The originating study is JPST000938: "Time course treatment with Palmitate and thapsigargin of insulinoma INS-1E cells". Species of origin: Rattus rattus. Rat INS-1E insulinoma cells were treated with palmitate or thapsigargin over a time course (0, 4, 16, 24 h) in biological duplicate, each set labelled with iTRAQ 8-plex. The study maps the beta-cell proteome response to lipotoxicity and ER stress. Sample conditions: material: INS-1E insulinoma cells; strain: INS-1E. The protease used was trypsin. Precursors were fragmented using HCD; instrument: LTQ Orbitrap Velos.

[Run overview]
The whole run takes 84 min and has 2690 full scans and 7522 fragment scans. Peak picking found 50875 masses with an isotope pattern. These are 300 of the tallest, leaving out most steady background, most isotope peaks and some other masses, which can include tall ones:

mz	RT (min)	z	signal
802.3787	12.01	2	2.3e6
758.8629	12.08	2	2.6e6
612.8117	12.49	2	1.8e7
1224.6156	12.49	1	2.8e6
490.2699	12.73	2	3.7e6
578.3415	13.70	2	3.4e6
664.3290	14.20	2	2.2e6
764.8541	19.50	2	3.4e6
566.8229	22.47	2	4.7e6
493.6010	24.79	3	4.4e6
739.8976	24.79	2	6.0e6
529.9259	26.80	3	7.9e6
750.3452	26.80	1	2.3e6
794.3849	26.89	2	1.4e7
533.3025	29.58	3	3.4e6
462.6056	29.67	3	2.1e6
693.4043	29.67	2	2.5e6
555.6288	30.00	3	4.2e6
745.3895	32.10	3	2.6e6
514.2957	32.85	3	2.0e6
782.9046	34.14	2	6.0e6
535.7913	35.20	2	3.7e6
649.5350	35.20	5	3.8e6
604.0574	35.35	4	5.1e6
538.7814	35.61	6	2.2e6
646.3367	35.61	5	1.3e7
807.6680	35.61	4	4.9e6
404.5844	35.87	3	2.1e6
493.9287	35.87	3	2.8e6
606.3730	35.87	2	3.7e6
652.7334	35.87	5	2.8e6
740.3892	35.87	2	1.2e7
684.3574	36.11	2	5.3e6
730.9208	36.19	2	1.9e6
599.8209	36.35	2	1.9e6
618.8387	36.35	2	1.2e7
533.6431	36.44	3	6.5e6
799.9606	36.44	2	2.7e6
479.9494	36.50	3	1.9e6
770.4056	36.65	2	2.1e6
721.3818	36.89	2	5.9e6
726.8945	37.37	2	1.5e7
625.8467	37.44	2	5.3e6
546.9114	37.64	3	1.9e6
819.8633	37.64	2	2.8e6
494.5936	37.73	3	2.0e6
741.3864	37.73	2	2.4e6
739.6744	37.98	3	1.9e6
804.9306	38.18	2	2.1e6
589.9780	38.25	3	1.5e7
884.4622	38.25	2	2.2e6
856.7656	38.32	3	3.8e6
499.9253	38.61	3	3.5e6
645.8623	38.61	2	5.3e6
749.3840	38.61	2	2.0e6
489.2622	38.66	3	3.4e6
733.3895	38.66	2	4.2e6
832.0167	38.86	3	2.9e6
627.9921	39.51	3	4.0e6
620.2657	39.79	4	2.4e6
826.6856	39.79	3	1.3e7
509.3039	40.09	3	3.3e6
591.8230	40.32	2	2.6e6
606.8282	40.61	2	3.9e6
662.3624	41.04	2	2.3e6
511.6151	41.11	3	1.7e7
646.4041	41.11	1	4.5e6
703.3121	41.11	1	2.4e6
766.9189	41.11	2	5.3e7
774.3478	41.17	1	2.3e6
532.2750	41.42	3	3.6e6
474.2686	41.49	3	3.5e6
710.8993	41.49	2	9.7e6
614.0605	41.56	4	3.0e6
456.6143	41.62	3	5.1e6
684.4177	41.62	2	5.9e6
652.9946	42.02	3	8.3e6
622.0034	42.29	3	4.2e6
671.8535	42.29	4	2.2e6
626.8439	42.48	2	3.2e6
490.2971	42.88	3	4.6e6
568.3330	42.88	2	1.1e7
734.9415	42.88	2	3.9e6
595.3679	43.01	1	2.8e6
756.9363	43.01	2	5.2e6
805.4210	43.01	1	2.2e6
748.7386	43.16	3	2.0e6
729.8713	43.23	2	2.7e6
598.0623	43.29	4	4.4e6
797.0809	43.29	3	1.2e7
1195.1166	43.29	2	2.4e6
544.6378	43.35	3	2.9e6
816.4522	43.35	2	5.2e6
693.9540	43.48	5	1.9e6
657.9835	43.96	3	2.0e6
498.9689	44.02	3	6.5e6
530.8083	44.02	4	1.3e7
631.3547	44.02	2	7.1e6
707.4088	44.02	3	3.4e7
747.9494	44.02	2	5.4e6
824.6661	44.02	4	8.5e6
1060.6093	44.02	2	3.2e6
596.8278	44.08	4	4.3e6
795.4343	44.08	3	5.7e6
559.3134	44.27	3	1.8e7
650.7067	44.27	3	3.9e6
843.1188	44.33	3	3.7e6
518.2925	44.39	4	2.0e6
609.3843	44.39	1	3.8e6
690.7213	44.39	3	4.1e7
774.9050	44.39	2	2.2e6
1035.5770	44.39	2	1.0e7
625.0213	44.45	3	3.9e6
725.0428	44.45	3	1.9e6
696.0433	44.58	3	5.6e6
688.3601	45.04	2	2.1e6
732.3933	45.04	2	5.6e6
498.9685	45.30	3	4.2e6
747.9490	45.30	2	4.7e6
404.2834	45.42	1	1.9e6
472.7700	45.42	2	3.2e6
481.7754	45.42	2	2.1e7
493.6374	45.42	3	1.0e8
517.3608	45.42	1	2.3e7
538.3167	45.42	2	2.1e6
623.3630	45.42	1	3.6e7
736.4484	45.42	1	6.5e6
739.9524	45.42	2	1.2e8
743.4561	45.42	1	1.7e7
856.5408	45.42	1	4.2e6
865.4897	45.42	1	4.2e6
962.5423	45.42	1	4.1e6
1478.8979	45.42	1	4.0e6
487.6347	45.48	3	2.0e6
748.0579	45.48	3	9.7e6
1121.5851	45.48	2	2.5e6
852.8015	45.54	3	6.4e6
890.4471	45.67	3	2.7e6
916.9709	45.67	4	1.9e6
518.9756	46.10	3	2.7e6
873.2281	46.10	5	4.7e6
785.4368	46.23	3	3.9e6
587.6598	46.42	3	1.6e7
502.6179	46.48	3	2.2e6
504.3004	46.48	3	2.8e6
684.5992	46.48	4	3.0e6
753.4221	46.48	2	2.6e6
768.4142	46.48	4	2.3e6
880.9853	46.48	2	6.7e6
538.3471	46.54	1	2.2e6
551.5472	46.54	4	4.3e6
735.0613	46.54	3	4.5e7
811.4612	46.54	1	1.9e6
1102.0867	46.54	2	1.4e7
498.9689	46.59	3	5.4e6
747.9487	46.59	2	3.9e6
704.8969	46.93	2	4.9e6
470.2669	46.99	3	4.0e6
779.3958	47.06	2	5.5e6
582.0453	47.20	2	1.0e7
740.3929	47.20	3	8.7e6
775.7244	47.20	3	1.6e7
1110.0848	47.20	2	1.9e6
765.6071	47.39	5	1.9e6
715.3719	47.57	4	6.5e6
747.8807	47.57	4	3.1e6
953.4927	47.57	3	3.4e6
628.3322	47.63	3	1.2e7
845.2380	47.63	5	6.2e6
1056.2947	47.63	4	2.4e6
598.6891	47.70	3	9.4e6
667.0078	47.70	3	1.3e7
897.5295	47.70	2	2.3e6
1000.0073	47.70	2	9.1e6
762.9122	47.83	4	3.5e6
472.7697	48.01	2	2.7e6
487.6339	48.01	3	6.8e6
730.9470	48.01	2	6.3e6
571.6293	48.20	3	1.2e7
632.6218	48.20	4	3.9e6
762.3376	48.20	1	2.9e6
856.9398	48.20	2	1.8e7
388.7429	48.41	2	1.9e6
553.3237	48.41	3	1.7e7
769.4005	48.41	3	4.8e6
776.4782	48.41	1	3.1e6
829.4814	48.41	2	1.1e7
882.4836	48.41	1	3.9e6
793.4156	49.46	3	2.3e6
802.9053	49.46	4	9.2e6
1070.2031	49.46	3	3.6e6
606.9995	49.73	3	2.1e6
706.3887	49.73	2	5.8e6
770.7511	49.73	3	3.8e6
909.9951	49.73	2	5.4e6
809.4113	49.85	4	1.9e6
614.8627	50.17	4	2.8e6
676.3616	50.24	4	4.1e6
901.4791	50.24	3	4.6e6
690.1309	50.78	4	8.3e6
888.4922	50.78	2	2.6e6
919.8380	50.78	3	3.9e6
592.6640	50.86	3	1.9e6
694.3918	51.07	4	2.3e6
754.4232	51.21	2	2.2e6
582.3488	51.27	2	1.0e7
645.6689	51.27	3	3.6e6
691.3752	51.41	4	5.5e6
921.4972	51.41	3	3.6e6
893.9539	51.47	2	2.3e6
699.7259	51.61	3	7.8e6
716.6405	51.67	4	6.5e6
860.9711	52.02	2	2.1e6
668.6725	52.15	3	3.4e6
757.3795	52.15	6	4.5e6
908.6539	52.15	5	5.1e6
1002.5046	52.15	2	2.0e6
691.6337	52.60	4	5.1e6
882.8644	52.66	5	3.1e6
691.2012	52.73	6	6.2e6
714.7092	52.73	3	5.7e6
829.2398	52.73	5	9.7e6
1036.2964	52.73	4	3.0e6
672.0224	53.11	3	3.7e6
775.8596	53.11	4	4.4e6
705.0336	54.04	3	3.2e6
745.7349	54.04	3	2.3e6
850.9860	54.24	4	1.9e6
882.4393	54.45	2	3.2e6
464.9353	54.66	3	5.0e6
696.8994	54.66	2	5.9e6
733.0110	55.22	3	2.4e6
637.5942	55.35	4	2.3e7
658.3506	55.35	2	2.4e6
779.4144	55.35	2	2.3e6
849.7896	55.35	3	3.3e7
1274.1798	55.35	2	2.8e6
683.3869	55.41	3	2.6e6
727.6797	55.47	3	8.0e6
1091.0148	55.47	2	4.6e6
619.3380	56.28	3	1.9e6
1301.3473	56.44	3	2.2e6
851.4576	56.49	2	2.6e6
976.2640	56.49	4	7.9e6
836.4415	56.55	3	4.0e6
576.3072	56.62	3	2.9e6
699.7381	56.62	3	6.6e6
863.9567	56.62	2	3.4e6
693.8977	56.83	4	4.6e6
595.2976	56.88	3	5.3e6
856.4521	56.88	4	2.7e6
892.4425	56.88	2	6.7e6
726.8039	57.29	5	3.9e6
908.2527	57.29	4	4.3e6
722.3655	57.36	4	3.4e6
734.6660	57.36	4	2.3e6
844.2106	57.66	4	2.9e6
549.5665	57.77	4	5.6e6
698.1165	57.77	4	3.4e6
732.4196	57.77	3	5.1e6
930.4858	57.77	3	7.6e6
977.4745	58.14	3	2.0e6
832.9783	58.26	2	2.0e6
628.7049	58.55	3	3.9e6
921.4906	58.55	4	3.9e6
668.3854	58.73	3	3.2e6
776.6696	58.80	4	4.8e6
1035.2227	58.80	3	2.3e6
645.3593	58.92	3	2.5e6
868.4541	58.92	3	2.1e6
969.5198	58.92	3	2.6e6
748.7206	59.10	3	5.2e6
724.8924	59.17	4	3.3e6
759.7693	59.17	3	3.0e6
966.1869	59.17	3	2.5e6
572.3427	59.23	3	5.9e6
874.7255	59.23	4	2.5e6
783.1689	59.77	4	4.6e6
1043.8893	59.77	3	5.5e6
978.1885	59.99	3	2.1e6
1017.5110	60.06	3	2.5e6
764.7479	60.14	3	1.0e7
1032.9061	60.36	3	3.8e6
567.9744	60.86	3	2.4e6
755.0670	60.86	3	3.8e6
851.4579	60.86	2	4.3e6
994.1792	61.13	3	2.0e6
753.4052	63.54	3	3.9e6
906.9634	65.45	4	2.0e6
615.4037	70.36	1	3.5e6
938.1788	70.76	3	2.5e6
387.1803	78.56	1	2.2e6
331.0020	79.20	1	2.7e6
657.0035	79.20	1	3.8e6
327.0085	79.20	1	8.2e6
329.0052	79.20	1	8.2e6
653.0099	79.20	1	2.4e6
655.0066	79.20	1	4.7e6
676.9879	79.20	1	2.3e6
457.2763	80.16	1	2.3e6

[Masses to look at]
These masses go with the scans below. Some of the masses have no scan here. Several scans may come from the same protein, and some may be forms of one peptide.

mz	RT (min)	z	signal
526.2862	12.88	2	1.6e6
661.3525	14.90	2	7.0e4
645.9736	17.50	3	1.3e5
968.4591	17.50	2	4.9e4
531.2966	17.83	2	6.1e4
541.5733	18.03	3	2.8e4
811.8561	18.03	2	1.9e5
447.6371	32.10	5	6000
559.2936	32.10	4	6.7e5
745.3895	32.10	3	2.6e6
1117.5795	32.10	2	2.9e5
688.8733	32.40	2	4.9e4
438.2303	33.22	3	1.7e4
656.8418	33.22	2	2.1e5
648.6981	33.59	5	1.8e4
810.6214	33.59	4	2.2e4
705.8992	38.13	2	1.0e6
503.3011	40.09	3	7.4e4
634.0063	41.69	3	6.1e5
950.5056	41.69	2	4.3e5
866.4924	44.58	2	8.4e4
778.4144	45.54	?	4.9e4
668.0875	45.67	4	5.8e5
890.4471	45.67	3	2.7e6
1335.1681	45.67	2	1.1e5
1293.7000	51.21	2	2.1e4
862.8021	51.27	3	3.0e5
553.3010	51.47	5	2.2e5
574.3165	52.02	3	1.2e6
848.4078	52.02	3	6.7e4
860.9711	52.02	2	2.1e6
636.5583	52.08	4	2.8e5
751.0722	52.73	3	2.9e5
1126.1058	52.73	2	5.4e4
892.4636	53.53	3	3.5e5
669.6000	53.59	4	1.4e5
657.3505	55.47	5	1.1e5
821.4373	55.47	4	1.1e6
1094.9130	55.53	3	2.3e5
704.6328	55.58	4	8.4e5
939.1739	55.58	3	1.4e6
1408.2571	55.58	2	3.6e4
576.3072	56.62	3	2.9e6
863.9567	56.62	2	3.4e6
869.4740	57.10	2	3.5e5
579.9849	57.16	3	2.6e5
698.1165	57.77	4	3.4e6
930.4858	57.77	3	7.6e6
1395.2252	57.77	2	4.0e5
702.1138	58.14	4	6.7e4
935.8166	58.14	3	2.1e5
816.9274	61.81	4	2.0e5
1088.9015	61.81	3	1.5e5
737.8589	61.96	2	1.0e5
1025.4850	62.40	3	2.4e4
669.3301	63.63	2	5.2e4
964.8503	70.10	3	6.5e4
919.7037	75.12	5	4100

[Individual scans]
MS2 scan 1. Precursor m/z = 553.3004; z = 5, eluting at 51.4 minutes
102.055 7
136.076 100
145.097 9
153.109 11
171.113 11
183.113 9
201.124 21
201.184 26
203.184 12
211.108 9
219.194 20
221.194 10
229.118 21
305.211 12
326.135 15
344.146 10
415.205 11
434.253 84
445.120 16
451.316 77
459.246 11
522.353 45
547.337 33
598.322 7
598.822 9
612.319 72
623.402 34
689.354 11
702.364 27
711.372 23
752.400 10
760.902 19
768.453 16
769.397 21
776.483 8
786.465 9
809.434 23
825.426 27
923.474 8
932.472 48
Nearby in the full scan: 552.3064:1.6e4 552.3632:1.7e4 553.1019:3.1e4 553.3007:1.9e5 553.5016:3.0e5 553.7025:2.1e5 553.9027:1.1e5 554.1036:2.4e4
Proposed peptide: [+304.2054]-EIFDSRGNPTVEVDLYTAK[+304.2054] - 99%
Fragment assignments:
102.055,E immonium
136.076,Y immonium
183.113,TV-H2O internal
201.124,TV internal
211.108,VE-H2O internal
229.118,VE internal
305.211,cleaved tag
326.135,EVD-H2O internal
344.146,EVD internal
415.205,SRGN internal
434.253,b1+
451.316,y1+
522.353,y2+
547.337,b2+
612.319,b8++
623.402,y3+
702.364,b10-H2O++
711.372,b10++
760.902,b11++
768.453,y4-H2O+
786.465,y4+
809.434,b4+
825.426,b12++
923.474,b14-H2O++
932.472,b14++

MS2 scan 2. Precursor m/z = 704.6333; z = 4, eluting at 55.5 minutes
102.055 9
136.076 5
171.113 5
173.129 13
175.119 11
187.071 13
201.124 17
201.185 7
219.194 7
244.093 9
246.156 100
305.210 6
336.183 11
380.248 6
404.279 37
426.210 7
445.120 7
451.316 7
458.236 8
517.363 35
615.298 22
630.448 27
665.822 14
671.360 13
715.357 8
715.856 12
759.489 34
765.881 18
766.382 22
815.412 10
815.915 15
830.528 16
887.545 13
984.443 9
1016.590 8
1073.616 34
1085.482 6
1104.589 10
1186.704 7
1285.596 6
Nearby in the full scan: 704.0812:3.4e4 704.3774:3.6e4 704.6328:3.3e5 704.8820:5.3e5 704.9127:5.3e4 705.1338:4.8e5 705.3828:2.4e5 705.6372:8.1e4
Proposed peptide: [+304.2054]-VLLEAGEGLVTVTPTTGSDGRPDAR - 99%
Fragment assignments:
102.055,E immonium
171.113,GL internal
173.129,VT-CO internal
175.119,y1+
187.071,GE internal
201.124,VT internal
244.093,GEG internal
246.156,y2+
305.210,cleaved tag
336.183,y6++
404.279,b1+
426.210,DGRP internal
458.236,y4+
517.363,b2+
615.298,y12++
630.448,b3+
665.822,y13++
671.360,y6+
715.357,y14++
715.856,y14++ isotope
759.489,b4+
765.881,y15++
766.382,y15++ isotope
815.412,y16++
815.915,y16++ isotope
830.528,b5+
887.545,b6+
1016.590,b7+
1073.616,b8+
1186.704,b9+

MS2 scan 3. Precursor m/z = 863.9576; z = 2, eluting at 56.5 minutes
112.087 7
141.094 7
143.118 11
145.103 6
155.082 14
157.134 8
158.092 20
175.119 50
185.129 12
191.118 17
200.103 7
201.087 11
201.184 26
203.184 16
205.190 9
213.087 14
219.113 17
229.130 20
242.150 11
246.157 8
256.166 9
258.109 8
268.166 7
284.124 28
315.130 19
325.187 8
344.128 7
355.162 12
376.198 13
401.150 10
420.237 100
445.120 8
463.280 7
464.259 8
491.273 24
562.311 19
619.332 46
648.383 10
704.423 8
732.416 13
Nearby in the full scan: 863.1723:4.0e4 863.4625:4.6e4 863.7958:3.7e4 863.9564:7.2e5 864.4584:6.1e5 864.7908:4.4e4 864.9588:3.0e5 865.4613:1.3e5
Proposed peptide: [+304.2054]-DAAGIAM[+15.9949]EAIAFAR - 99%
Fragment assignments:
112.087,R-NH3 immonium
157.134,IA-CO internal
158.092,y1-NH3+
175.119,y1+
185.129,IA internal
191.118,AF-CO internal
200.103,AAG internal
201.087,EA internal
219.113,AF internal
229.130,y2-NH3+
242.150,AGI internal
246.157,y2+
256.166,AIA internal
376.198,y3-NH3+
420.237,b1+
463.280,a2+
464.259,y4+
491.273,b2+
562.311,b3+
619.332,b4+
648.383,y6+
704.423,a5+
732.416,b5+

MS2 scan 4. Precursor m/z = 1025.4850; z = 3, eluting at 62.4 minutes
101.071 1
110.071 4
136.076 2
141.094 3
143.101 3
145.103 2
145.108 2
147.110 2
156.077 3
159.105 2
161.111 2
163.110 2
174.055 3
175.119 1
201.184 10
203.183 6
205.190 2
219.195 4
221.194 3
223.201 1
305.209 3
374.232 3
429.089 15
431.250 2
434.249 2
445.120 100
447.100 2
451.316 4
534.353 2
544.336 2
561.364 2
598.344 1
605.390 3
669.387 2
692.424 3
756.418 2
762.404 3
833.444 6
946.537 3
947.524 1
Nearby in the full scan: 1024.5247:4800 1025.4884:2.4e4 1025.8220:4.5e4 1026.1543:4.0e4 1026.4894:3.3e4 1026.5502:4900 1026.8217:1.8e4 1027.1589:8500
Proposed peptide: no reliable match

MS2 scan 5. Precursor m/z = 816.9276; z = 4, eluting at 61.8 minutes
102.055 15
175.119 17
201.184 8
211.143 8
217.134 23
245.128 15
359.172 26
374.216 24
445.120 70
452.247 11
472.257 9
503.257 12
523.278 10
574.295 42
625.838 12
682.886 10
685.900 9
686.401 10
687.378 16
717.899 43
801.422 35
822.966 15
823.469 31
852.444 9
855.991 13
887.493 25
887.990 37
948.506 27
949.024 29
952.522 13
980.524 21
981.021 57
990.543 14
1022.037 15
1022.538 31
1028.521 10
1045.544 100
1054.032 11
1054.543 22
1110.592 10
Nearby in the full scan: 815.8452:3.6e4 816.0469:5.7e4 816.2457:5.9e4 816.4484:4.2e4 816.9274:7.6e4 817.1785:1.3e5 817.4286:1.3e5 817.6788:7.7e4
Proposed peptide: [+304.2054]-M[+15.9949]TLADIERIAPLEEGM[+15.9949]LPFNLAEAQR - 99%
Fragment assignments:
102.055,E immonium
175.119,y1+
211.143,PL internal
217.134,PF-CO internal
245.128,PF internal
359.172,PFN internal
374.216,y3+
452.247,b1+
472.257,LPFN internal
503.257,y4+
523.278,y9++
574.295,y5+
625.838,b8++
687.378,y6+
717.899,b10++
801.422,y7+
822.966,b12++
852.444,b5+
887.493,b13++
887.990,b13++ isotope
980.524,b15++
1028.521,y9-NH3+
1045.544,y9+
1054.032,b16++
1054.543,b16++ isotope
1110.592,b17++

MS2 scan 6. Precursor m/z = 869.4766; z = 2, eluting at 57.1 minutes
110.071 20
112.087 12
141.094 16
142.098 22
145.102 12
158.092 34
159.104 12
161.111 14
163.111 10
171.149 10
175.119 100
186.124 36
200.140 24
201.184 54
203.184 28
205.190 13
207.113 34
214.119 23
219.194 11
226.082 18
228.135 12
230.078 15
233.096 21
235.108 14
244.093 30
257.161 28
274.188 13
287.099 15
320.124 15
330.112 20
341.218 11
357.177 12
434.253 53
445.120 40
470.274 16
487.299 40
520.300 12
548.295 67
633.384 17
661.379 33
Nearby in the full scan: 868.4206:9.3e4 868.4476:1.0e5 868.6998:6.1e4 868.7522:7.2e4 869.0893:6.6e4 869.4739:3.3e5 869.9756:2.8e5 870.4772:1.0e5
Proposed peptide: [+304.2054]-ENLLASFGDNVVR - 99%
Fragment assignments:
112.087,R-NH3 immonium
158.092,y1-NH3+
175.119,y1+
186.124,NV-CO internal
200.140,NL-CO internal
207.113,SF-CO internal
214.119,NV internal
228.135,NL internal
230.078,DN internal
235.108,SF internal
257.161,y2-NH3+
274.188,y2+
287.099,GDN internal
320.124,FGD internal
341.218,NLL internal
434.253,b1+
470.274,y4-NH3+
487.299,y4+
520.300,a2+
548.295,b2+
633.384,a3+
661.379,b3+

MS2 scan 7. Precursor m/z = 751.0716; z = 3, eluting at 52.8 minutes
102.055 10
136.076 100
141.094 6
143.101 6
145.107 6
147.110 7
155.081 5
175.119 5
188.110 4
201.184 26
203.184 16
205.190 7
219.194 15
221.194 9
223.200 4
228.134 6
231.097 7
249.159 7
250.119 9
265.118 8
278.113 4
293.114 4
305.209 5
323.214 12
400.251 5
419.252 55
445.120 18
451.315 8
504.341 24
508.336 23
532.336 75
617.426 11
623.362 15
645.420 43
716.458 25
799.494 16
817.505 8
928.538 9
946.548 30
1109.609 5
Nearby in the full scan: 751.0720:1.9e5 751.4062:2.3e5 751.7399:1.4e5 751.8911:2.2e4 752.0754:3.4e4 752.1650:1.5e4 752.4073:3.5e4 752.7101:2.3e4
Proposed peptide: [+304.2054]-NLIATEYLNYEDGK[+304.2054] - 99%
Fragment assignments:
102.055,E immonium
136.076,Y immonium
228.134,LN internal
231.097,TE internal
250.119,NY-CO internal
265.118,EY-CO internal
278.113,NY internal
293.114,EY internal
305.209,cleaved tag
419.252,b1+
451.315,y1+
504.341,a2+
508.336,y2+
532.336,b2+
617.426,a3+
623.362,y3+
645.420,b3+
716.458,b4+
799.494,b5-H2O+
817.505,b5+
928.538,b6-H2O+
946.548,b6+
1109.609,b7+

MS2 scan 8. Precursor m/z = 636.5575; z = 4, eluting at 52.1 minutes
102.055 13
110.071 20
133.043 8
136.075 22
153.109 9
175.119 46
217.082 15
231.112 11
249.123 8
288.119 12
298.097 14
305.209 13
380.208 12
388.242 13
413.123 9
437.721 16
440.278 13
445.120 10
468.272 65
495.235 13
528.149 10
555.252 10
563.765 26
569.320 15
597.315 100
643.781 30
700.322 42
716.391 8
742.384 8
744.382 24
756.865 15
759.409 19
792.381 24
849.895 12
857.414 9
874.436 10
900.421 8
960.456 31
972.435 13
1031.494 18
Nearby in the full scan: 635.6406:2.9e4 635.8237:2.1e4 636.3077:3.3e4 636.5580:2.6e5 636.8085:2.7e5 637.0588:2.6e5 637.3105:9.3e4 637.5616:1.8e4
Proposed peptide: [+304.2054]-YEFTDALLC[+57.0215]HDDELEGRR - 99%
Fragment assignments:
102.055,E immonium
110.071,H immonium
133.043,C(cam) immonium
136.075,Y immonium
175.119,y1+
217.082,TD internal
231.112,FT-H2O internal
249.123,FT internal
288.119,TDA internal
298.097,C[+57.0215]H internal
305.209,cleaved tag
380.208,y6++
388.242,y3+
413.123,C[+57.0215]HD internal
437.721,y7++
440.278,a1+
468.272,b1+
495.235,y8++
528.149,C[+57.0215]HDD internal
555.252,y9-NH3++
563.765,y9++
569.320,a2+
597.315,b2+
643.781,y10++
700.322,y11++
716.391,a3+
742.384,y6-NH3+
744.382,b3+
756.865,y12++
759.409,y6+
792.381,y13++
849.895,y14++
857.414,y7-NH3+
874.436,y7+
900.421,y15++
960.456,b5+
972.435,y8-NH3+
1031.494,b6+

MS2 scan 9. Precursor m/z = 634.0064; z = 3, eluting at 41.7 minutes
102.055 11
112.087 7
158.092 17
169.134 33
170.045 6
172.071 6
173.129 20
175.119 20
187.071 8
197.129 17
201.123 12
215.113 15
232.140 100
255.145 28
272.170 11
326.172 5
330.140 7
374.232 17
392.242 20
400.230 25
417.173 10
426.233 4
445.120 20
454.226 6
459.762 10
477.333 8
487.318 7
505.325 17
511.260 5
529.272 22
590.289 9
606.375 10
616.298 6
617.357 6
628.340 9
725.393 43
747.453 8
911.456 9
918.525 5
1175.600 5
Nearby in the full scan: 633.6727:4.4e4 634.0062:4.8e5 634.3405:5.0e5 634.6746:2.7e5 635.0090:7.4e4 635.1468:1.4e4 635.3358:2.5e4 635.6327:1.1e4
Proposed peptide: [+304.2054]-SLELNGAGEPVEGAPR - 99%
Fragment assignments:
102.055,E immonium
112.087,R-NH3 immonium
158.092,y1-NH3+
169.134,PV-CO internal
172.071,NG internal
175.119,y1+
187.071,GE internal
197.129,PV internal
255.145,y2-NH3+
272.170,y2+
326.172,EPV internal
392.242,b1+
400.230,y4+
454.226,PVEGA internal
477.333,a2+
487.318,b2-H2O+
505.325,b2+
511.260,y5-H2O+
529.272,y5+
606.375,a3+
628.340,y6+
725.393,y7+
747.453,b4+
911.456,y9+
918.525,b6+

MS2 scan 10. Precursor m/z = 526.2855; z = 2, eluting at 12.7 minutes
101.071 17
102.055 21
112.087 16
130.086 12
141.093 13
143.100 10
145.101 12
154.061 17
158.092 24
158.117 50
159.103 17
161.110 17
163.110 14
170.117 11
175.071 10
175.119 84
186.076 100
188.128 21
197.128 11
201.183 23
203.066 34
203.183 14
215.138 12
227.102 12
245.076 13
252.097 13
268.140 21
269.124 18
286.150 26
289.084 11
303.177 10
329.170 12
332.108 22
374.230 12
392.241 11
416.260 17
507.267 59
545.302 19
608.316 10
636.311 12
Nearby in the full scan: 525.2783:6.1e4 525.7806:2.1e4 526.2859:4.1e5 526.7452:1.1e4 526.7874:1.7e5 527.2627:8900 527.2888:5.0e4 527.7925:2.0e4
Proposed peptide: no reliable match

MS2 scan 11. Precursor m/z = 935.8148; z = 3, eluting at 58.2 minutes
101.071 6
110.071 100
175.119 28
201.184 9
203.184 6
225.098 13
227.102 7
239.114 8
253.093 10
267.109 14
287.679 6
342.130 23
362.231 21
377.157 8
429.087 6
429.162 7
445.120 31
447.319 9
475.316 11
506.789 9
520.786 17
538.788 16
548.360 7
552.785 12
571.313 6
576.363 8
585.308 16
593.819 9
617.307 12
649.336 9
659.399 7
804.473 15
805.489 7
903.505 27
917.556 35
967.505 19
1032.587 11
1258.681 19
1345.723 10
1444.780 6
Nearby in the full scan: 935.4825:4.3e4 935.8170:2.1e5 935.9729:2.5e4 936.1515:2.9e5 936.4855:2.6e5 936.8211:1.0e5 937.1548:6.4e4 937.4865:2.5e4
Proposed peptide: [+304.2054]-GLTM[+31.9898]LDHEQVSPEDLGAQFLIR - 90%
Fragment assignments:
101.071,Q immonium
110.071,H immonium
175.119,y1+
225.098,DH-CO internal
227.102,PE internal
239.114,HE-CO internal
253.093,DH internal
267.109,HE internal
342.130,PED internal
362.231,b1+
429.162,SPED internal
447.319,a2+
475.316,b2+
548.360,y4+
552.785,b7++
576.363,b3+
617.307,b8++
659.399,y5-NH3+
804.473,y7+
805.489,y7+ isotope
917.556,y8+
967.505,b6+
1032.587,y9+
1258.681,y11+
1345.723,y12+
1444.780,y13+

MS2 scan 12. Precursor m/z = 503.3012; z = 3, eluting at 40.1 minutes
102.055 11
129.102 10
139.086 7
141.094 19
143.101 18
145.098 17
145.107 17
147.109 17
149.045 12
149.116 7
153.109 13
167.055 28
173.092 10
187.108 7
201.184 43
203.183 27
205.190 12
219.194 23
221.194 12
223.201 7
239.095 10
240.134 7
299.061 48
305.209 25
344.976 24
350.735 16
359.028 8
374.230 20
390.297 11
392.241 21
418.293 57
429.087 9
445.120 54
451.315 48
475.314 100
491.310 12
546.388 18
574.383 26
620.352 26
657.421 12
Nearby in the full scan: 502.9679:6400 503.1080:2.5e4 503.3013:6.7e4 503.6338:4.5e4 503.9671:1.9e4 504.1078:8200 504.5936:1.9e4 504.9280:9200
Proposed peptide: unassigned

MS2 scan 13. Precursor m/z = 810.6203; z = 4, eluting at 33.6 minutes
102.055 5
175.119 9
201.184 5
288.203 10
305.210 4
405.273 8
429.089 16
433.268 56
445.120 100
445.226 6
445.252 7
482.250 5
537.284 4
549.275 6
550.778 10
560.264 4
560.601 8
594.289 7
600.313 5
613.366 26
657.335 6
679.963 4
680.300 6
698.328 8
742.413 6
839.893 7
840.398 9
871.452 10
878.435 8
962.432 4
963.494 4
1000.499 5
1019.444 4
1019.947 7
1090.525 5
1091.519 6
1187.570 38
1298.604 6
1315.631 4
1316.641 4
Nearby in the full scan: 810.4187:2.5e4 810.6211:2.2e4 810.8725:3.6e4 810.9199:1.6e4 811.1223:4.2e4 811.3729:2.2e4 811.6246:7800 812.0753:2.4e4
Proposed peptide: [+304.2054]-SDRYHHVNSYDEDDTTEEEPVEIR - 99%
Fragment assignments:
102.055,E immonium
175.119,y1+
288.203,y2+
305.210,cleaved tag
482.250,b5++
550.778,b6++
560.264,b11+++
594.289,RYHH internal
600.313,b7++
613.366,y5+
657.335,b8++
679.963,b14+++
680.300,b14+++ isotope
742.413,y6+
839.893,b11++
840.398,b11++ isotope
871.452,y7+
963.494,b5+
1000.499,y8+
1019.444,b14++
1019.947,b14++ isotope

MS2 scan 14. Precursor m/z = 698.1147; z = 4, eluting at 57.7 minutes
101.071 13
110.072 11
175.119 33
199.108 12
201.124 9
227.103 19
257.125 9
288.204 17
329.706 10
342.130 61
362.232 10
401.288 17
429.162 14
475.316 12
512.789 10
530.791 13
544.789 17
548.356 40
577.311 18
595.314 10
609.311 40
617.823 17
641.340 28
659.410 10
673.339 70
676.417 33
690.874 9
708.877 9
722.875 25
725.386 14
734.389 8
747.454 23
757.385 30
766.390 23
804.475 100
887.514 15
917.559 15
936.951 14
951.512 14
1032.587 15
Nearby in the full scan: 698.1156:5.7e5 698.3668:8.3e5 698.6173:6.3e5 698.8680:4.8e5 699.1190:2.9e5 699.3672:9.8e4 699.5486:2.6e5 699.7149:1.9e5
Relative to scan 11, the neutral mass is about 15.99 Da lighter. Recurring here: that scan's b1+, b2+, y1+, y4+, y7+, y8+ and y9+. Shifted by that mass, divided by the ion's charge: scan 11's b6+ to 951.512, b7++ to 544.789, b8++ to 609.311.
Proposed peptide: [+304.2054]-GLTM[+15.9949]LDHEQVSPEDLGAQFLIR - 99%
Fragment assignments:
101.071,Q immonium
110.072,H immonium
175.119,y1+
199.108,PE-CO internal
227.103,PE internal
257.125,GAQ internal
288.204,y2+
342.130,PED internal
362.232,b1+
401.288,y3+
429.162,SPED internal
475.316,b2+
544.789,b7++
548.356,y4+
609.311,b8++
659.410,b4-CH4SO+
673.339,b9++
676.417,y5+
722.875,b10++
747.454,y6+
757.385,b11-H2O++
766.390,b11++
804.475,y7+
887.514,b6-CH4SO+
917.559,y8+
936.951,b14++
951.512,b6+
1032.587,y9+

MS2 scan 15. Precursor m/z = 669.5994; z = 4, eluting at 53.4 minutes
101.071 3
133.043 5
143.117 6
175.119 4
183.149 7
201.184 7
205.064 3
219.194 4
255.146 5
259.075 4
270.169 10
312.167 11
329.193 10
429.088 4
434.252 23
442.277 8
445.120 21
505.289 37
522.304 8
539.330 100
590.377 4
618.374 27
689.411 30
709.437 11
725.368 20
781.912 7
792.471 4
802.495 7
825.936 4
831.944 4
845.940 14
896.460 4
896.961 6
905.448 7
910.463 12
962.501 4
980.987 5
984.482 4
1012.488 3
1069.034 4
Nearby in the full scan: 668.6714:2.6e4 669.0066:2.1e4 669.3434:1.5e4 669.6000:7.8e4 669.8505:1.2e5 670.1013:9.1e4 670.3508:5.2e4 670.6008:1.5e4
Proposed peptide: [+304.2054]-EALALC[+57.0215]TDRDLQEM[+15.9949]GIPLGPR - 99%
Fragment assignments:
101.071,Q immonium
133.043,C(cam) immonium
175.119,y1+
205.064,M[+15.9949]G internal
255.146,y2-NH3+
270.169,y5++
312.167,y3-NH3+
329.193,y3+
434.252,b1+
442.277,y4+
505.289,b2+
522.304,y5-NH3+
539.330,y5+
590.377,a3+
618.374,b3+
689.411,b4+
709.437,y7+
725.368,b10++
781.912,b11++
792.471,y8-CH4SO+
802.495,b5+
845.940,b12++
910.463,b13++
1012.488,b15++
1069.034,b16++

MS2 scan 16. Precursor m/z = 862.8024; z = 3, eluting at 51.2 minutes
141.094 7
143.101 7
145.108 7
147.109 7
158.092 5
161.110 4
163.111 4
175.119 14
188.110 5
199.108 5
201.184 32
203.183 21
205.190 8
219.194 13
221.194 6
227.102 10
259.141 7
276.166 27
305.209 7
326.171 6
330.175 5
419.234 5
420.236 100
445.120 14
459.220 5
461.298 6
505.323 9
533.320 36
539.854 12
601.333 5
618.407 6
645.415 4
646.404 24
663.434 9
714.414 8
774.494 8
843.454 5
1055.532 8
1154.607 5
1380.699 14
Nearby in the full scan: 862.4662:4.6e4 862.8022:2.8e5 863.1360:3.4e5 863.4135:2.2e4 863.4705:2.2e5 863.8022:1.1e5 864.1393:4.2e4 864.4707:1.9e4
Proposed peptide: [+304.2054]-DILK[+304.2054]PEVM[+15.9949]EEIM[+15.9949]LETR - 90%
Fragment assignments:
158.092,y1-NH3+
175.119,y1+
199.108,PE-CO internal
227.102,PE internal
259.141,y2-NH3+
276.166,y2+
305.209,cleaved tag
326.171,PEV internal
420.236,b1+
505.323,a2+
533.320,b2+
539.854,b4++
601.333,y5-CH4SO+
618.407,a3+
646.404,b3+
714.414,y6-CH4SO+
843.454,y7-CH4SO+

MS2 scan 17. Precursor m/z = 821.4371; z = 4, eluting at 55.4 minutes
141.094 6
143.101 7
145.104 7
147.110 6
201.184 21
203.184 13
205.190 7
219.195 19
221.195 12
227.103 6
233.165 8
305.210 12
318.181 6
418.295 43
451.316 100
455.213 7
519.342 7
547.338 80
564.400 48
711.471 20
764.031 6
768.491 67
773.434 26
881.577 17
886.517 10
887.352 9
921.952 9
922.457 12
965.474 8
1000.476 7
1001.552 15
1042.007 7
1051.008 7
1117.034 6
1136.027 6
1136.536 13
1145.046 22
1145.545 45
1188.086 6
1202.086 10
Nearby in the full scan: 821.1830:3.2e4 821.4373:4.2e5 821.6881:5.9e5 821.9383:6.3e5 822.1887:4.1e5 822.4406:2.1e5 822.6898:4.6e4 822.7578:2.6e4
Proposed peptide: [+304.2054]-IEPELDGSSAVTSHDSSTNGLIGFIK[+304.2054] - 99%
Fragment assignments:
227.103,EP internal
305.210,cleaved tag
318.181,IGF internal
418.295,b1+
451.316,y1+
455.213,PELD internal
519.342,a2+
547.338,b2+
564.400,y2+
711.471,y3+
768.491,y4+
773.434,b4+
881.577,y5+
886.517,b5+
921.952,b15++
922.457,b15++ isotope
965.474,b16++
1001.552,b6+
1136.027,b20-H2O++
1136.536,b20-NH3++
1145.046,b20++
1145.545,b20++ isotope

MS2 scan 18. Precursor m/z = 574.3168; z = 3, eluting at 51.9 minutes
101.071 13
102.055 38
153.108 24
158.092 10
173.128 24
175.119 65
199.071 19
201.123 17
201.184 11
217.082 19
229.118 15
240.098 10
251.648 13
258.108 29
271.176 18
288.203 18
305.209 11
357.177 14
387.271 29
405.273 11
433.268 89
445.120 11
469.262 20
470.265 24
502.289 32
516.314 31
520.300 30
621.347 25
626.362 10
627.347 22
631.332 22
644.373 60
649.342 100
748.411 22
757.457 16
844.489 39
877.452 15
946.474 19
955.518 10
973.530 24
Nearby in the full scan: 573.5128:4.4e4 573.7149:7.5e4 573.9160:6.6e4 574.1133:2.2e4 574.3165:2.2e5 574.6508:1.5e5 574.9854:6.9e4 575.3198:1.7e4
Proposed peptide: [+304.2054]-QSEVESIQEVLR - 99%
Fragment assignments:
101.071,Q immonium
102.055,E immonium
158.092,y1-NH3+
173.128,SI-CO internal
175.119,y1+
199.071,SE-H2O internal
201.123,SI internal
217.082,SE internal
229.118,EV internal
240.098,QE-H2O internal
258.108,QE internal
271.176,y2-NH3+
288.203,y2+
305.209,cleaved tag
357.177,QEV internal
387.271,y3+
405.273,a1+
433.268,b1+
470.265,IQEV internal
502.289,b2-H2O+
516.314,y4+
520.300,b2+
621.347,a3+
626.362,y5-H2O+
627.347,y5-NH3+
631.332,b3-H2O+
644.373,y5+
649.342,b3+
748.411,b4+
757.457,y6+
844.489,y7+
877.452,b5+
946.474,b6-H2O+
955.518,y8-H2O+
973.530,y8+

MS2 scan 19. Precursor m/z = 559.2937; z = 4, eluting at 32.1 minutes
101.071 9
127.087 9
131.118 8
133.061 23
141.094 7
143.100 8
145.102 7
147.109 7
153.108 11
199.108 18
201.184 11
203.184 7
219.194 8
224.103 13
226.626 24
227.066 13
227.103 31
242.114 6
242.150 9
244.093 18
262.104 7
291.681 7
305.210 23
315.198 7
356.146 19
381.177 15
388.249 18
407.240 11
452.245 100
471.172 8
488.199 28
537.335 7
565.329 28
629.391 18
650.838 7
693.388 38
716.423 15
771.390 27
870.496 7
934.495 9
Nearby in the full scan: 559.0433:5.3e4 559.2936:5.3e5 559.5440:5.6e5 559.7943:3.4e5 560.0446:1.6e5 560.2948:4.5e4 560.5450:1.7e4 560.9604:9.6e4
Proposed peptide: [+304.2054]-M[+15.9949]LQPSGPPADK[+304.2054]PEEN - 99%
Fragment assignments:
101.071,Q immonium
133.061,y1+
199.108,PE-CO internal
224.103,PSG-H2O internal
227.103,PE internal
242.114,PSG internal
242.150,LQ internal
244.093,y2-H2O+
262.104,y2+
305.210,cleaved tag
356.146,PEE internal
381.177,PPAD internal
452.245,b1+
471.172,y4-NH3+
488.199,y4+
537.335,a2+
565.329,b2+
629.391,b3-CH4SO+
650.838,y9++
693.388,b3+
716.423,PADK[+304.2054] internal
771.390,y12++
870.496,b6-CH4SO+
934.495,b6+

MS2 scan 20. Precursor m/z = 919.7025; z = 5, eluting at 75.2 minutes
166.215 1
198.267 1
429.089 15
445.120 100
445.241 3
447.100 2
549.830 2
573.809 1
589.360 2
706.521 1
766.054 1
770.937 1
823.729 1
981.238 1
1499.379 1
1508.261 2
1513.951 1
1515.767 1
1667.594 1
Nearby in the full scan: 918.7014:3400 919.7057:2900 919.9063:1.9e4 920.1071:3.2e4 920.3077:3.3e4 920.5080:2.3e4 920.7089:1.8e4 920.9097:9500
Proposed peptide: not identified

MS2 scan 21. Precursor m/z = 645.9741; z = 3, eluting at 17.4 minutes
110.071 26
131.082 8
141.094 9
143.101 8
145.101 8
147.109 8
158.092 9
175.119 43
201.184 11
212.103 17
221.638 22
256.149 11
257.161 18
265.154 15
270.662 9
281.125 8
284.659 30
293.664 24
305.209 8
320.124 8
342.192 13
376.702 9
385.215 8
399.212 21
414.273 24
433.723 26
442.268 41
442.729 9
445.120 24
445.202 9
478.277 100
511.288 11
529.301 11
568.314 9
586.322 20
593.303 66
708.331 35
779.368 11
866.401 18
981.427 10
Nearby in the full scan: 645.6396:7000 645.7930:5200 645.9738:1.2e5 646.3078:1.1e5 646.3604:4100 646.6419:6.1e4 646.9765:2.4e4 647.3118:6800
Proposed peptide: [+304.2054]-HSGPNSADSAN[+0.9840]DGFVR - 99%
Fragment assignments:
110.071,H immonium
158.092,y1-NH3+
175.119,y1+
212.103,PN internal
221.638,b1++
256.149,b2-H2O++
257.161,y2-NH3+
265.154,b2++
284.659,b3-H2O++
293.664,b3++
305.209,cleaved tag
320.124,DGF internal
342.192,b4++
399.212,b5++
414.273,a1+
433.723,b6-H2O++
442.268,b1+
442.729,b6++
478.277,y4+
511.288,b2-H2O+
529.301,b2+
568.314,b3-H2O+
586.322,b3+
593.303,y5+
708.331,y6+
779.368,y7+
866.401,y8+
981.427,y9+

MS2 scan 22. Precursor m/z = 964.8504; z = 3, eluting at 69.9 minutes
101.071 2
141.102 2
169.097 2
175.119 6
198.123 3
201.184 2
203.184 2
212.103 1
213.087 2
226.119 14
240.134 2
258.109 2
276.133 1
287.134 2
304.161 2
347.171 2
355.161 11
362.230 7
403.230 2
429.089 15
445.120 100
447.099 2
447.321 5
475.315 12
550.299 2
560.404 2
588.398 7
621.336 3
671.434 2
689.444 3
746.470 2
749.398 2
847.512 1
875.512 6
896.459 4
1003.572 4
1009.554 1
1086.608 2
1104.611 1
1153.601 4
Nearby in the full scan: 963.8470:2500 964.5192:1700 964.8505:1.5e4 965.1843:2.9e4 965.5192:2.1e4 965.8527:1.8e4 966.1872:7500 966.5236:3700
Proposed peptide: [+304.2054]-GLLTGEQTPAPQELGSLFQAFVER - 99%
Fragment assignments:
101.071,Q immonium
175.119,y1+
287.134,y2-NH3+
304.161,y2+
347.171,FQA internal
355.161,PQE internal
362.230,b1+
403.230,y3+
447.321,a2+
475.315,b2+
550.299,y4+
560.404,a3+
588.398,b3+
621.336,y5+
671.434,b4-H2O+
689.444,b4+
746.470,b5+
749.398,y6+
847.512,a6+
875.512,b6+
896.459,y7+
1003.572,b7+
1009.554,y8+
1086.608,b8-H2O+
1104.611,b8+
1153.601,y10+

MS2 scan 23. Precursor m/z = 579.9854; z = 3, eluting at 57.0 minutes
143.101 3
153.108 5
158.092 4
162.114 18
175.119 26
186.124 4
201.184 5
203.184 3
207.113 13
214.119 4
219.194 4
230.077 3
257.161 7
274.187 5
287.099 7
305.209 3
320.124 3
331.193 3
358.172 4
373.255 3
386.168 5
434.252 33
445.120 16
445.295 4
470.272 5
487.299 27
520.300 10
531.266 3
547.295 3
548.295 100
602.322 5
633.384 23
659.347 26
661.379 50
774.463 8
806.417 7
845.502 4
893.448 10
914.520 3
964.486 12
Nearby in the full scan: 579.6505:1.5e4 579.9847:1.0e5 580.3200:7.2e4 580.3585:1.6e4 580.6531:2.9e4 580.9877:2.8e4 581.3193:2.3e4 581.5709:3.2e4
The same neutral mass as scan 6, in a different charge state and at about the same time. Recurring here: scan 6's b1+, b2+, b3+, y1+, y2+ and y4+.
Proposed peptide: [+304.2054]-ENLLASFGDNVVR - 99%
Fragment assignments:
158.092,y1-NH3+
175.119,y1+
186.124,NV-CO internal
214.119,NV internal
230.077,DN internal
257.161,y2-NH3+
274.187,y2+
287.099,GDN internal
305.209,cleaved tag
320.124,FGD internal
373.255,y3+
386.168,GDNV internal
434.252,b1+
470.272,y4-NH3+
487.299,y4+
520.300,a2+
531.266,b2-NH3+
548.295,b2+
602.322,y5+
633.384,a3+
659.347,y6+
661.379,b3+
774.463,b4+
806.417,y7+
845.502,b5+
893.448,y8+
914.520,b6-H2O+
964.486,y9+

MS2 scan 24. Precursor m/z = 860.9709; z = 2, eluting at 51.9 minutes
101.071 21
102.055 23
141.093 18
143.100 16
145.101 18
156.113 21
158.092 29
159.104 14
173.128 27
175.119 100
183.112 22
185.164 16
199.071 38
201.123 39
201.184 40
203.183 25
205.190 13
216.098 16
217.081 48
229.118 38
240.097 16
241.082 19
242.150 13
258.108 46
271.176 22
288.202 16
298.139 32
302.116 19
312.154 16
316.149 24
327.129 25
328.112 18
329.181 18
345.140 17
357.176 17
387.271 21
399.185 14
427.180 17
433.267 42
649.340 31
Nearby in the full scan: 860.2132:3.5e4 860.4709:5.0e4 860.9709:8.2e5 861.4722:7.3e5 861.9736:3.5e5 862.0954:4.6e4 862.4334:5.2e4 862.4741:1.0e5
Same neutral mass as scan 18, in a different charge state and at about the same time. Recurring here: that scan's b1+, b3+, y1+, y2+ and y3+.
Proposed peptide: [+304.2054]-QSEVESIQEVLR - 90%
Fragment assignments:
101.071,Q immonium
102.055,E immonium
158.092,y1-NH3+
175.119,y1+
271.176,y2-NH3+
288.202,y2+
298.139,SEV-H2O internal
316.149,SEV internal
329.181,SIQ internal
357.176,QEV internal
387.271,y3+
433.267,b1+
649.340,b3+

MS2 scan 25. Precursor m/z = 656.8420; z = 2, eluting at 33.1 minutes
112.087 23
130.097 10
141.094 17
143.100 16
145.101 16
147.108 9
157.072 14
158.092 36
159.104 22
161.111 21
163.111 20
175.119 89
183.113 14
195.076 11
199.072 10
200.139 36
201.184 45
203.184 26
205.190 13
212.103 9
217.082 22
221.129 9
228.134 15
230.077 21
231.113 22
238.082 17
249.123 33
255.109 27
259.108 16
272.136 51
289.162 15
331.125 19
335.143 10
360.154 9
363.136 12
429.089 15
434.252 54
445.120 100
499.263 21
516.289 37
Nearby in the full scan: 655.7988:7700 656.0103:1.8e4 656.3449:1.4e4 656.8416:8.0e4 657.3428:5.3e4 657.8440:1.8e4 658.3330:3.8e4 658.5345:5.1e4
Proposed peptide: [+304.2054]-EFTDNINR - 99%
Fragment assignments:
112.087,R-NH3 immonium
158.092,y1-NH3+
175.119,y1+
272.136,y2-NH3+
289.162,y2+
331.125,TDN internal
434.252,b1+
499.263,y4-NH3+
516.289,y4+

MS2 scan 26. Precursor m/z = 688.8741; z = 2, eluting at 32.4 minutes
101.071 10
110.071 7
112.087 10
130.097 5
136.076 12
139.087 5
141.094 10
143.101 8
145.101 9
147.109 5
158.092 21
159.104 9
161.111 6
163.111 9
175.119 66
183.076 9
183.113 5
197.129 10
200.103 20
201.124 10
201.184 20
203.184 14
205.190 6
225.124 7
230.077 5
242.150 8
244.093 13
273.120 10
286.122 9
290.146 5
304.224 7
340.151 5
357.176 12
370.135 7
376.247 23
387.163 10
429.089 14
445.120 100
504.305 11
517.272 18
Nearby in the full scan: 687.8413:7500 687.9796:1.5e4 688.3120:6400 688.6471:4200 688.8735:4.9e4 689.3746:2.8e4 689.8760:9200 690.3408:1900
Proposed peptide: [+304.2054]-AQVQELNDR - 50%; else [+304.2054]-AQLQDLNDR - 40%
Fragment assignments for the leading candidate:
101.071,Q immonium
112.087,R-NH3 immonium
158.092,y1-NH3+
175.119,y1+
273.120,y2-NH3+
290.146,y2+
357.176,VQE internal
376.247,b1+
387.163,y3-NH3+
504.305,b2+
517.272,y4+

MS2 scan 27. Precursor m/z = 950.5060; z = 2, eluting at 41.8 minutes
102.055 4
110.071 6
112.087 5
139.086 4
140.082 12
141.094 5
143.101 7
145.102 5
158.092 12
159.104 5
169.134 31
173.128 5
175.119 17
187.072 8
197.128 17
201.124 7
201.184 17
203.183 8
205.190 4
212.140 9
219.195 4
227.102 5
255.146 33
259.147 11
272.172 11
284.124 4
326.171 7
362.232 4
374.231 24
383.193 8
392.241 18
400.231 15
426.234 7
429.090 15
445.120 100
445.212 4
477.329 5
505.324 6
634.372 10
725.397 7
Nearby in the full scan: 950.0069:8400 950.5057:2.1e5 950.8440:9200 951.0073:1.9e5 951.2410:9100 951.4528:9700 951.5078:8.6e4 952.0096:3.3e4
The same neutral mass as scan 9, at another charge and at about the same time. Shared peaks include scan 9's b1+, y1+, y2+, y4+ and y7+.
Proposed peptide: [+304.2054]-SLELNGAGEPVEGAPR - 90%
Fragment assignments:
102.055,E immonium
112.087,R-NH3 immonium
158.092,y1-NH3+
175.119,y1+
255.146,y2-NH3+
272.172,y2+
284.124,GEP internal
326.171,EPV internal
383.193,GEPV internal
392.241,b1+
400.231,y4+
477.329,a2+
634.372,b3+
725.397,y7+

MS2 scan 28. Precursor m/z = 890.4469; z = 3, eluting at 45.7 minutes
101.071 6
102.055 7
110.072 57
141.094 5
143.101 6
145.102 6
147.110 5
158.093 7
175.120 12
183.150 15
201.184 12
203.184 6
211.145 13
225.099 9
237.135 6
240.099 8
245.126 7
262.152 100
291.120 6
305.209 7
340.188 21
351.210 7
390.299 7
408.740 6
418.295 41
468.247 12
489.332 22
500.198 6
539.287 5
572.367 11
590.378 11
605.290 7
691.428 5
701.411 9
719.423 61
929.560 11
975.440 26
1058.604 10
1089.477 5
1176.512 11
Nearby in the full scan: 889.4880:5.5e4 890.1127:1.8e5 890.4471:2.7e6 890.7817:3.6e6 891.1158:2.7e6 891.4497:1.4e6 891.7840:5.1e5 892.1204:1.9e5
Proposed peptide: [+304.2054]-LATEPLEQAVHSNPSGEEVDSR - 99%
Fragment assignments:
101.071,Q immonium
102.055,E immonium
110.072,H immonium
158.093,y1-NH3+
175.120,y1+
183.150,PL-CO internal
211.145,PL internal
225.099,HS internal
237.135,VH internal
245.126,y2-NH3+
262.152,y2+
305.209,cleaved tag
340.188,EPL internal
390.299,a1+
418.295,b1+
468.247,PLEQ internal
489.332,b2+
500.198,PSGEE internal
539.287,PLEQA internal
572.367,b3-H2O+
590.378,b3+
605.290,y5+
691.428,a4+
701.411,b4-H2O+
719.423,b4+
929.560,b6+
975.440,y9+
1058.604,b7+
1089.477,y10+
1176.512,y11+

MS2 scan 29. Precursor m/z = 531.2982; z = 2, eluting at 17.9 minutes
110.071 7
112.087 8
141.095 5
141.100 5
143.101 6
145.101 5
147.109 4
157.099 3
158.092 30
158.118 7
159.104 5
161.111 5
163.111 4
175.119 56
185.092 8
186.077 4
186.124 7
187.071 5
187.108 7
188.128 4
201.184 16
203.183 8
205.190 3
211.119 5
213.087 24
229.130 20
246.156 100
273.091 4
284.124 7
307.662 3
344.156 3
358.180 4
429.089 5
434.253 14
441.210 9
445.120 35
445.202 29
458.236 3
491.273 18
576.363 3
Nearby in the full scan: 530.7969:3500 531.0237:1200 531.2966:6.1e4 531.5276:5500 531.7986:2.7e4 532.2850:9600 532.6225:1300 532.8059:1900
Proposed peptide: [+304.2054]-EGIPDAR - 99%
Fragment assignments:
112.087,R-NH3 immonium
158.092,y1-NH3+
175.119,y1+
185.092,PD-CO internal
187.071,DA internal
213.087,PD internal
229.130,y2-NH3+
246.156,y2+
284.124,PDA internal
344.156,y3-NH3+
434.253,b1+
441.210,y4-NH3+
458.236,y4+
491.273,b2+
576.363,a3+

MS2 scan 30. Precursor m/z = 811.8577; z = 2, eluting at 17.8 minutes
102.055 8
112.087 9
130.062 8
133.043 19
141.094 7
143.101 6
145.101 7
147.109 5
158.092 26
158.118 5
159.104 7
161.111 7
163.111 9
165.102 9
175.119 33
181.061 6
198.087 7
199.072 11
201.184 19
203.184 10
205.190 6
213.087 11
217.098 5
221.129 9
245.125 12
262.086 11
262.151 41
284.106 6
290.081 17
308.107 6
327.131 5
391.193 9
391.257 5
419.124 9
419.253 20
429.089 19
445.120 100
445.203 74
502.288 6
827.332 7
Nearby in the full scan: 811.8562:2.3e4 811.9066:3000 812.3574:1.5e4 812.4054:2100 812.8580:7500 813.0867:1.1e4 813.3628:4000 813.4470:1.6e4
Proposed peptide: [+304.2054]-NM[+15.9949]ETFC[+57.0215]EESR - 99%
Fragment assignments:
102.055,E immonium
112.087,R-NH3 immonium
133.043,C(cam) immonium
158.092,y1-NH3+
175.119,y1+
245.125,y2-NH3+
262.151,y2+
391.193,y3+
391.257,a1+
419.124,C[+57.0215]EE internal
419.253,b1+
502.288,b2-CH4SO+
827.332,y6+

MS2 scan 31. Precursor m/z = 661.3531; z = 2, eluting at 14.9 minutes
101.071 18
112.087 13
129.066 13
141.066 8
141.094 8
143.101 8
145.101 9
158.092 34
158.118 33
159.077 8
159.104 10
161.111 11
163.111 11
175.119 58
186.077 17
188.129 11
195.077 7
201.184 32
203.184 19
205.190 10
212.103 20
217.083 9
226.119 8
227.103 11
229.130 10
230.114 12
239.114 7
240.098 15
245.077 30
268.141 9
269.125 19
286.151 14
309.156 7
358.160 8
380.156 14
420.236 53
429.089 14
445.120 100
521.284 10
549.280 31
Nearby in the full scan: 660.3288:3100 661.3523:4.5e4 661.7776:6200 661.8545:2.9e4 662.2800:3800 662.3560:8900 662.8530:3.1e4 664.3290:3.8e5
Proposed peptide: [+304.2054]-DELAGTQQR - 90%
Fragment assignments:
101.071,Q immonium
112.087,R-NH3 immonium
158.092,y1-NH3+
175.119,y1+
212.103,AGT-H2O internal
230.114,AGT internal
286.151,y2-NH3+
420.236,b1+
521.284,a2+
549.280,b2+

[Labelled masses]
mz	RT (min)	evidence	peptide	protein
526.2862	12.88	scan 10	unknown	-
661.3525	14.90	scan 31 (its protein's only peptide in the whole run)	[+304.2054]-DELAGTQQR	Klc4 (rests on one peptide)
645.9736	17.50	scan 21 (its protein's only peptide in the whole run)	[+304.2054]-HSGPNSADSAN[+0.9840]DGFVR	Hnrnpf (rests on one peptide)
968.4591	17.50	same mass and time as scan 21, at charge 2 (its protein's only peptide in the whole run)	[+304.2054]-HSGPNSADSAN[+0.9840]DGFVR	Hnrnpf (rests on one peptide)
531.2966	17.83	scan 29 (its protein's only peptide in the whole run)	[+304.2054]-EGIPDAR	C3 (rests on one peptide)
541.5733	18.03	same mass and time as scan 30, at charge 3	[+304.2054]-NM[+15.9949]ETFC[+57.0215]EESR	Lars1
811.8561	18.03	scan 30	[+304.2054]-NM[+15.9949]ETFC[+57.0215]EESR	Lars1
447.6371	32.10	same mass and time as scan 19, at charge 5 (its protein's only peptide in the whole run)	[+304.2054]-M[+15.9949]LQPSGPPADK[+304.2054]PEEN	Sf3b5 (rests on one peptide)
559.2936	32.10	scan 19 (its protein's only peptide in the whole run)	[+304.2054]-M[+15.9949]LQPSGPPADK[+304.2054]PEEN	Sf3b5 (rests on one peptide)
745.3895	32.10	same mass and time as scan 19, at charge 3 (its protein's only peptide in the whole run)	[+304.2054]-M[+15.9949]LQPSGPPADK[+304.2054]PEEN	Sf3b5 (rests on one peptide)
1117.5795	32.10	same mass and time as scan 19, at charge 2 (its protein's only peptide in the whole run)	[+304.2054]-M[+15.9949]LQPSGPPADK[+304.2054]PEEN	Sf3b5 (rests on one peptide)
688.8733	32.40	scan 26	[+304.2054]-AQVQELNDR (uncertain)	-
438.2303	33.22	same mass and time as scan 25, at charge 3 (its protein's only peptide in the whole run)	[+304.2054]-EFTDNINR	Hscb (rests on one peptide)
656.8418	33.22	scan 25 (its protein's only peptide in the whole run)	[+304.2054]-EFTDNINR	Hscb (rests on one peptide)
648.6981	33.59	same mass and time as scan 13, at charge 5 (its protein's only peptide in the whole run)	[+304.2054]-SDRYHHVNSYDEDDTTEEEPVEIR	Mast1 (rests on one peptide)
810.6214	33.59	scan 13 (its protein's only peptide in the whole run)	[+304.2054]-SDRYHHVNSYDEDDTTEEEPVEIR	Mast1 (rests on one peptide)
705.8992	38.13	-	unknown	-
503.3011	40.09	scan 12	unknown	-
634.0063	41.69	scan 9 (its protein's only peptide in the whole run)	[+304.2054]-SLELNGAGEPVEGAPR	Strn4 (rests on one peptide)
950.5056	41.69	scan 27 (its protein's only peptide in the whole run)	[+304.2054]-SLELNGAGEPVEGAPR	Strn4 (rests on one peptide)
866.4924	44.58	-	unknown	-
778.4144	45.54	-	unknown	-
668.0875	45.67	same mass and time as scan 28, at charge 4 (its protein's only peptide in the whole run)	[+304.2054]-LATEPLEQAVHSNPSGEEVDSR	Cars1 (rests on one peptide)
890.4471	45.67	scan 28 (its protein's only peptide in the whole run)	[+304.2054]-LATEPLEQAVHSNPSGEEVDSR	Cars1 (rests on one peptide)
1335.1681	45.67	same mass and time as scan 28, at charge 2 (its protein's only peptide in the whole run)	[+304.2054]-LATEPLEQAVHSNPSGEEVDSR	Cars1 (rests on one peptide)
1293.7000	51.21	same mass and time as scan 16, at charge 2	[+304.2054]-DILK[+304.2054]PEVM[+15.9949]EEIM[+15.9949]LETR	Exosc2
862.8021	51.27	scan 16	[+304.2054]-DILK[+304.2054]PEVM[+15.9949]EEIM[+15.9949]LETR	Exosc2
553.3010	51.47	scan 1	[+304.2054]-EIFDSRGNPTVEVDLYTAK[+304.2054]	Eno1
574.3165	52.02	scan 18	[+304.2054]-QSEVESIQEVLR	Macf1
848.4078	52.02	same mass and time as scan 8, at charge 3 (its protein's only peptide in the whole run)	[+304.2054]-YEFTDALLC[+57.0215]HDDELEGRR	Ogfod1 (rests on one peptide)
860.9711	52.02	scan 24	[+304.2054]-QSEVESIQEVLR	Macf1
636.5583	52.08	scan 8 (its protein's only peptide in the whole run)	[+304.2054]-YEFTDALLC[+57.0215]HDDELEGRR	Ogfod1 (rests on one peptide)
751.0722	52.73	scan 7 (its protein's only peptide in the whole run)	[+304.2054]-NLIATEYLNYEDGK[+304.2054]	Mars1 (rests on one peptide)
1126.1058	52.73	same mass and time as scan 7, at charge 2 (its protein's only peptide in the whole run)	[+304.2054]-NLIATEYLNYEDGK[+304.2054]	Mars1 (rests on one peptide)
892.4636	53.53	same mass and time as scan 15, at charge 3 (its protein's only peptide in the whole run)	[+304.2054]-EALALC[+57.0215]TDRDLQEM[+15.9949]GIPLGPR	Ddhd2 (rests on one peptide)
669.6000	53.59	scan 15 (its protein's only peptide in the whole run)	[+304.2054]-EALALC[+57.0215]TDRDLQEM[+15.9949]GIPLGPR	Ddhd2 (rests on one peptide)
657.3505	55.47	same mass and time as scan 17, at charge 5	[+304.2054]-IEPELDGSSAVTSHDSSTNGLIGFIK[+304.2054]	Gpi
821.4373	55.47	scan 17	[+304.2054]-IEPELDGSSAVTSHDSSTNGLIGFIK[+304.2054]	Gpi
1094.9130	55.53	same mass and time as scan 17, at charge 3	[+304.2054]-IEPELDGSSAVTSHDSSTNGLIGFIK[+304.2054]	Gpi
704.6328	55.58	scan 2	[+304.2054]-VLLEAGEGLVTVTPTTGSDGRPDAR	Dpp3
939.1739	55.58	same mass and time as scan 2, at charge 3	[+304.2054]-VLLEAGEGLVTVTPTTGSDGRPDAR	Dpp3
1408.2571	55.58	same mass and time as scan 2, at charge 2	[+304.2054]-VLLEAGEGLVTVTPTTGSDGRPDAR	Dpp3
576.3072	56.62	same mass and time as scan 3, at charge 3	[+304.2054]-DAAGIAM[+15.9949]EAIAFAR	Srpra
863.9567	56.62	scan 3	[+304.2054]-DAAGIAM[+15.9949]EAIAFAR	Srpra
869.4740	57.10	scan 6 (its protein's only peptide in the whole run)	[+304.2054]-ENLLASFGDNVVR	Jmjd8 (rests on one peptide)
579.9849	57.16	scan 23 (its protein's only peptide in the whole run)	[+304.2054]-ENLLASFGDNVVR	Jmjd8 (rests on one peptide)
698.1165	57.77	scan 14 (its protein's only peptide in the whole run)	[+304.2054]-GLTM[+15.9949]LDHEQVSPEDLGAQFLIR	Sae1 (rests on one peptide)
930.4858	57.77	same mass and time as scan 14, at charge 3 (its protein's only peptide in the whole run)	[+304.2054]-GLTM[+15.9949]LDHEQVSPEDLGAQFLIR	Sae1 (rests on one peptide)
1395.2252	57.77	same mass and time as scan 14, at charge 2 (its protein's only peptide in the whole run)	[+304.2054]-GLTM[+15.9949]LDHEQVSPEDLGAQFLIR	Sae1 (rests on one peptide)
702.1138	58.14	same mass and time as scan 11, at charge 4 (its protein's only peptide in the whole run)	[+304.2054]-GLTM[+31.9898]LDHEQVSPEDLGAQFLIR	Sae1 (rests on one peptide)
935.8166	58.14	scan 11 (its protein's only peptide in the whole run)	[+304.2054]-GLTM[+31.9898]LDHEQVSPEDLGAQFLIR	Sae1 (rests on one peptide)
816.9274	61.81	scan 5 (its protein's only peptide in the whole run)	[+304.2054]-M[+15.9949]TLADIERIAPLEEGM[+15.9949]LPFNLAEAQR	Slc25a13 (rests on one peptide)
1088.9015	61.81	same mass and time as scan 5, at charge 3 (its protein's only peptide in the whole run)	[+304.2054]-M[+15.9949]TLADIERIAPLEEGM[+15.9949]LPFNLAEAQR	Slc25a13 (rests on one peptide)
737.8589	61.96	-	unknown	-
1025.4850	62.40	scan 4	unknown	-
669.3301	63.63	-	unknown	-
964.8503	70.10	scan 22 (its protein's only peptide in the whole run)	[+304.2054]-GLLTGEQTPAPQELGSLFQAFVER	Scrn2 (rests on one peptide)
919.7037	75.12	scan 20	unknown	-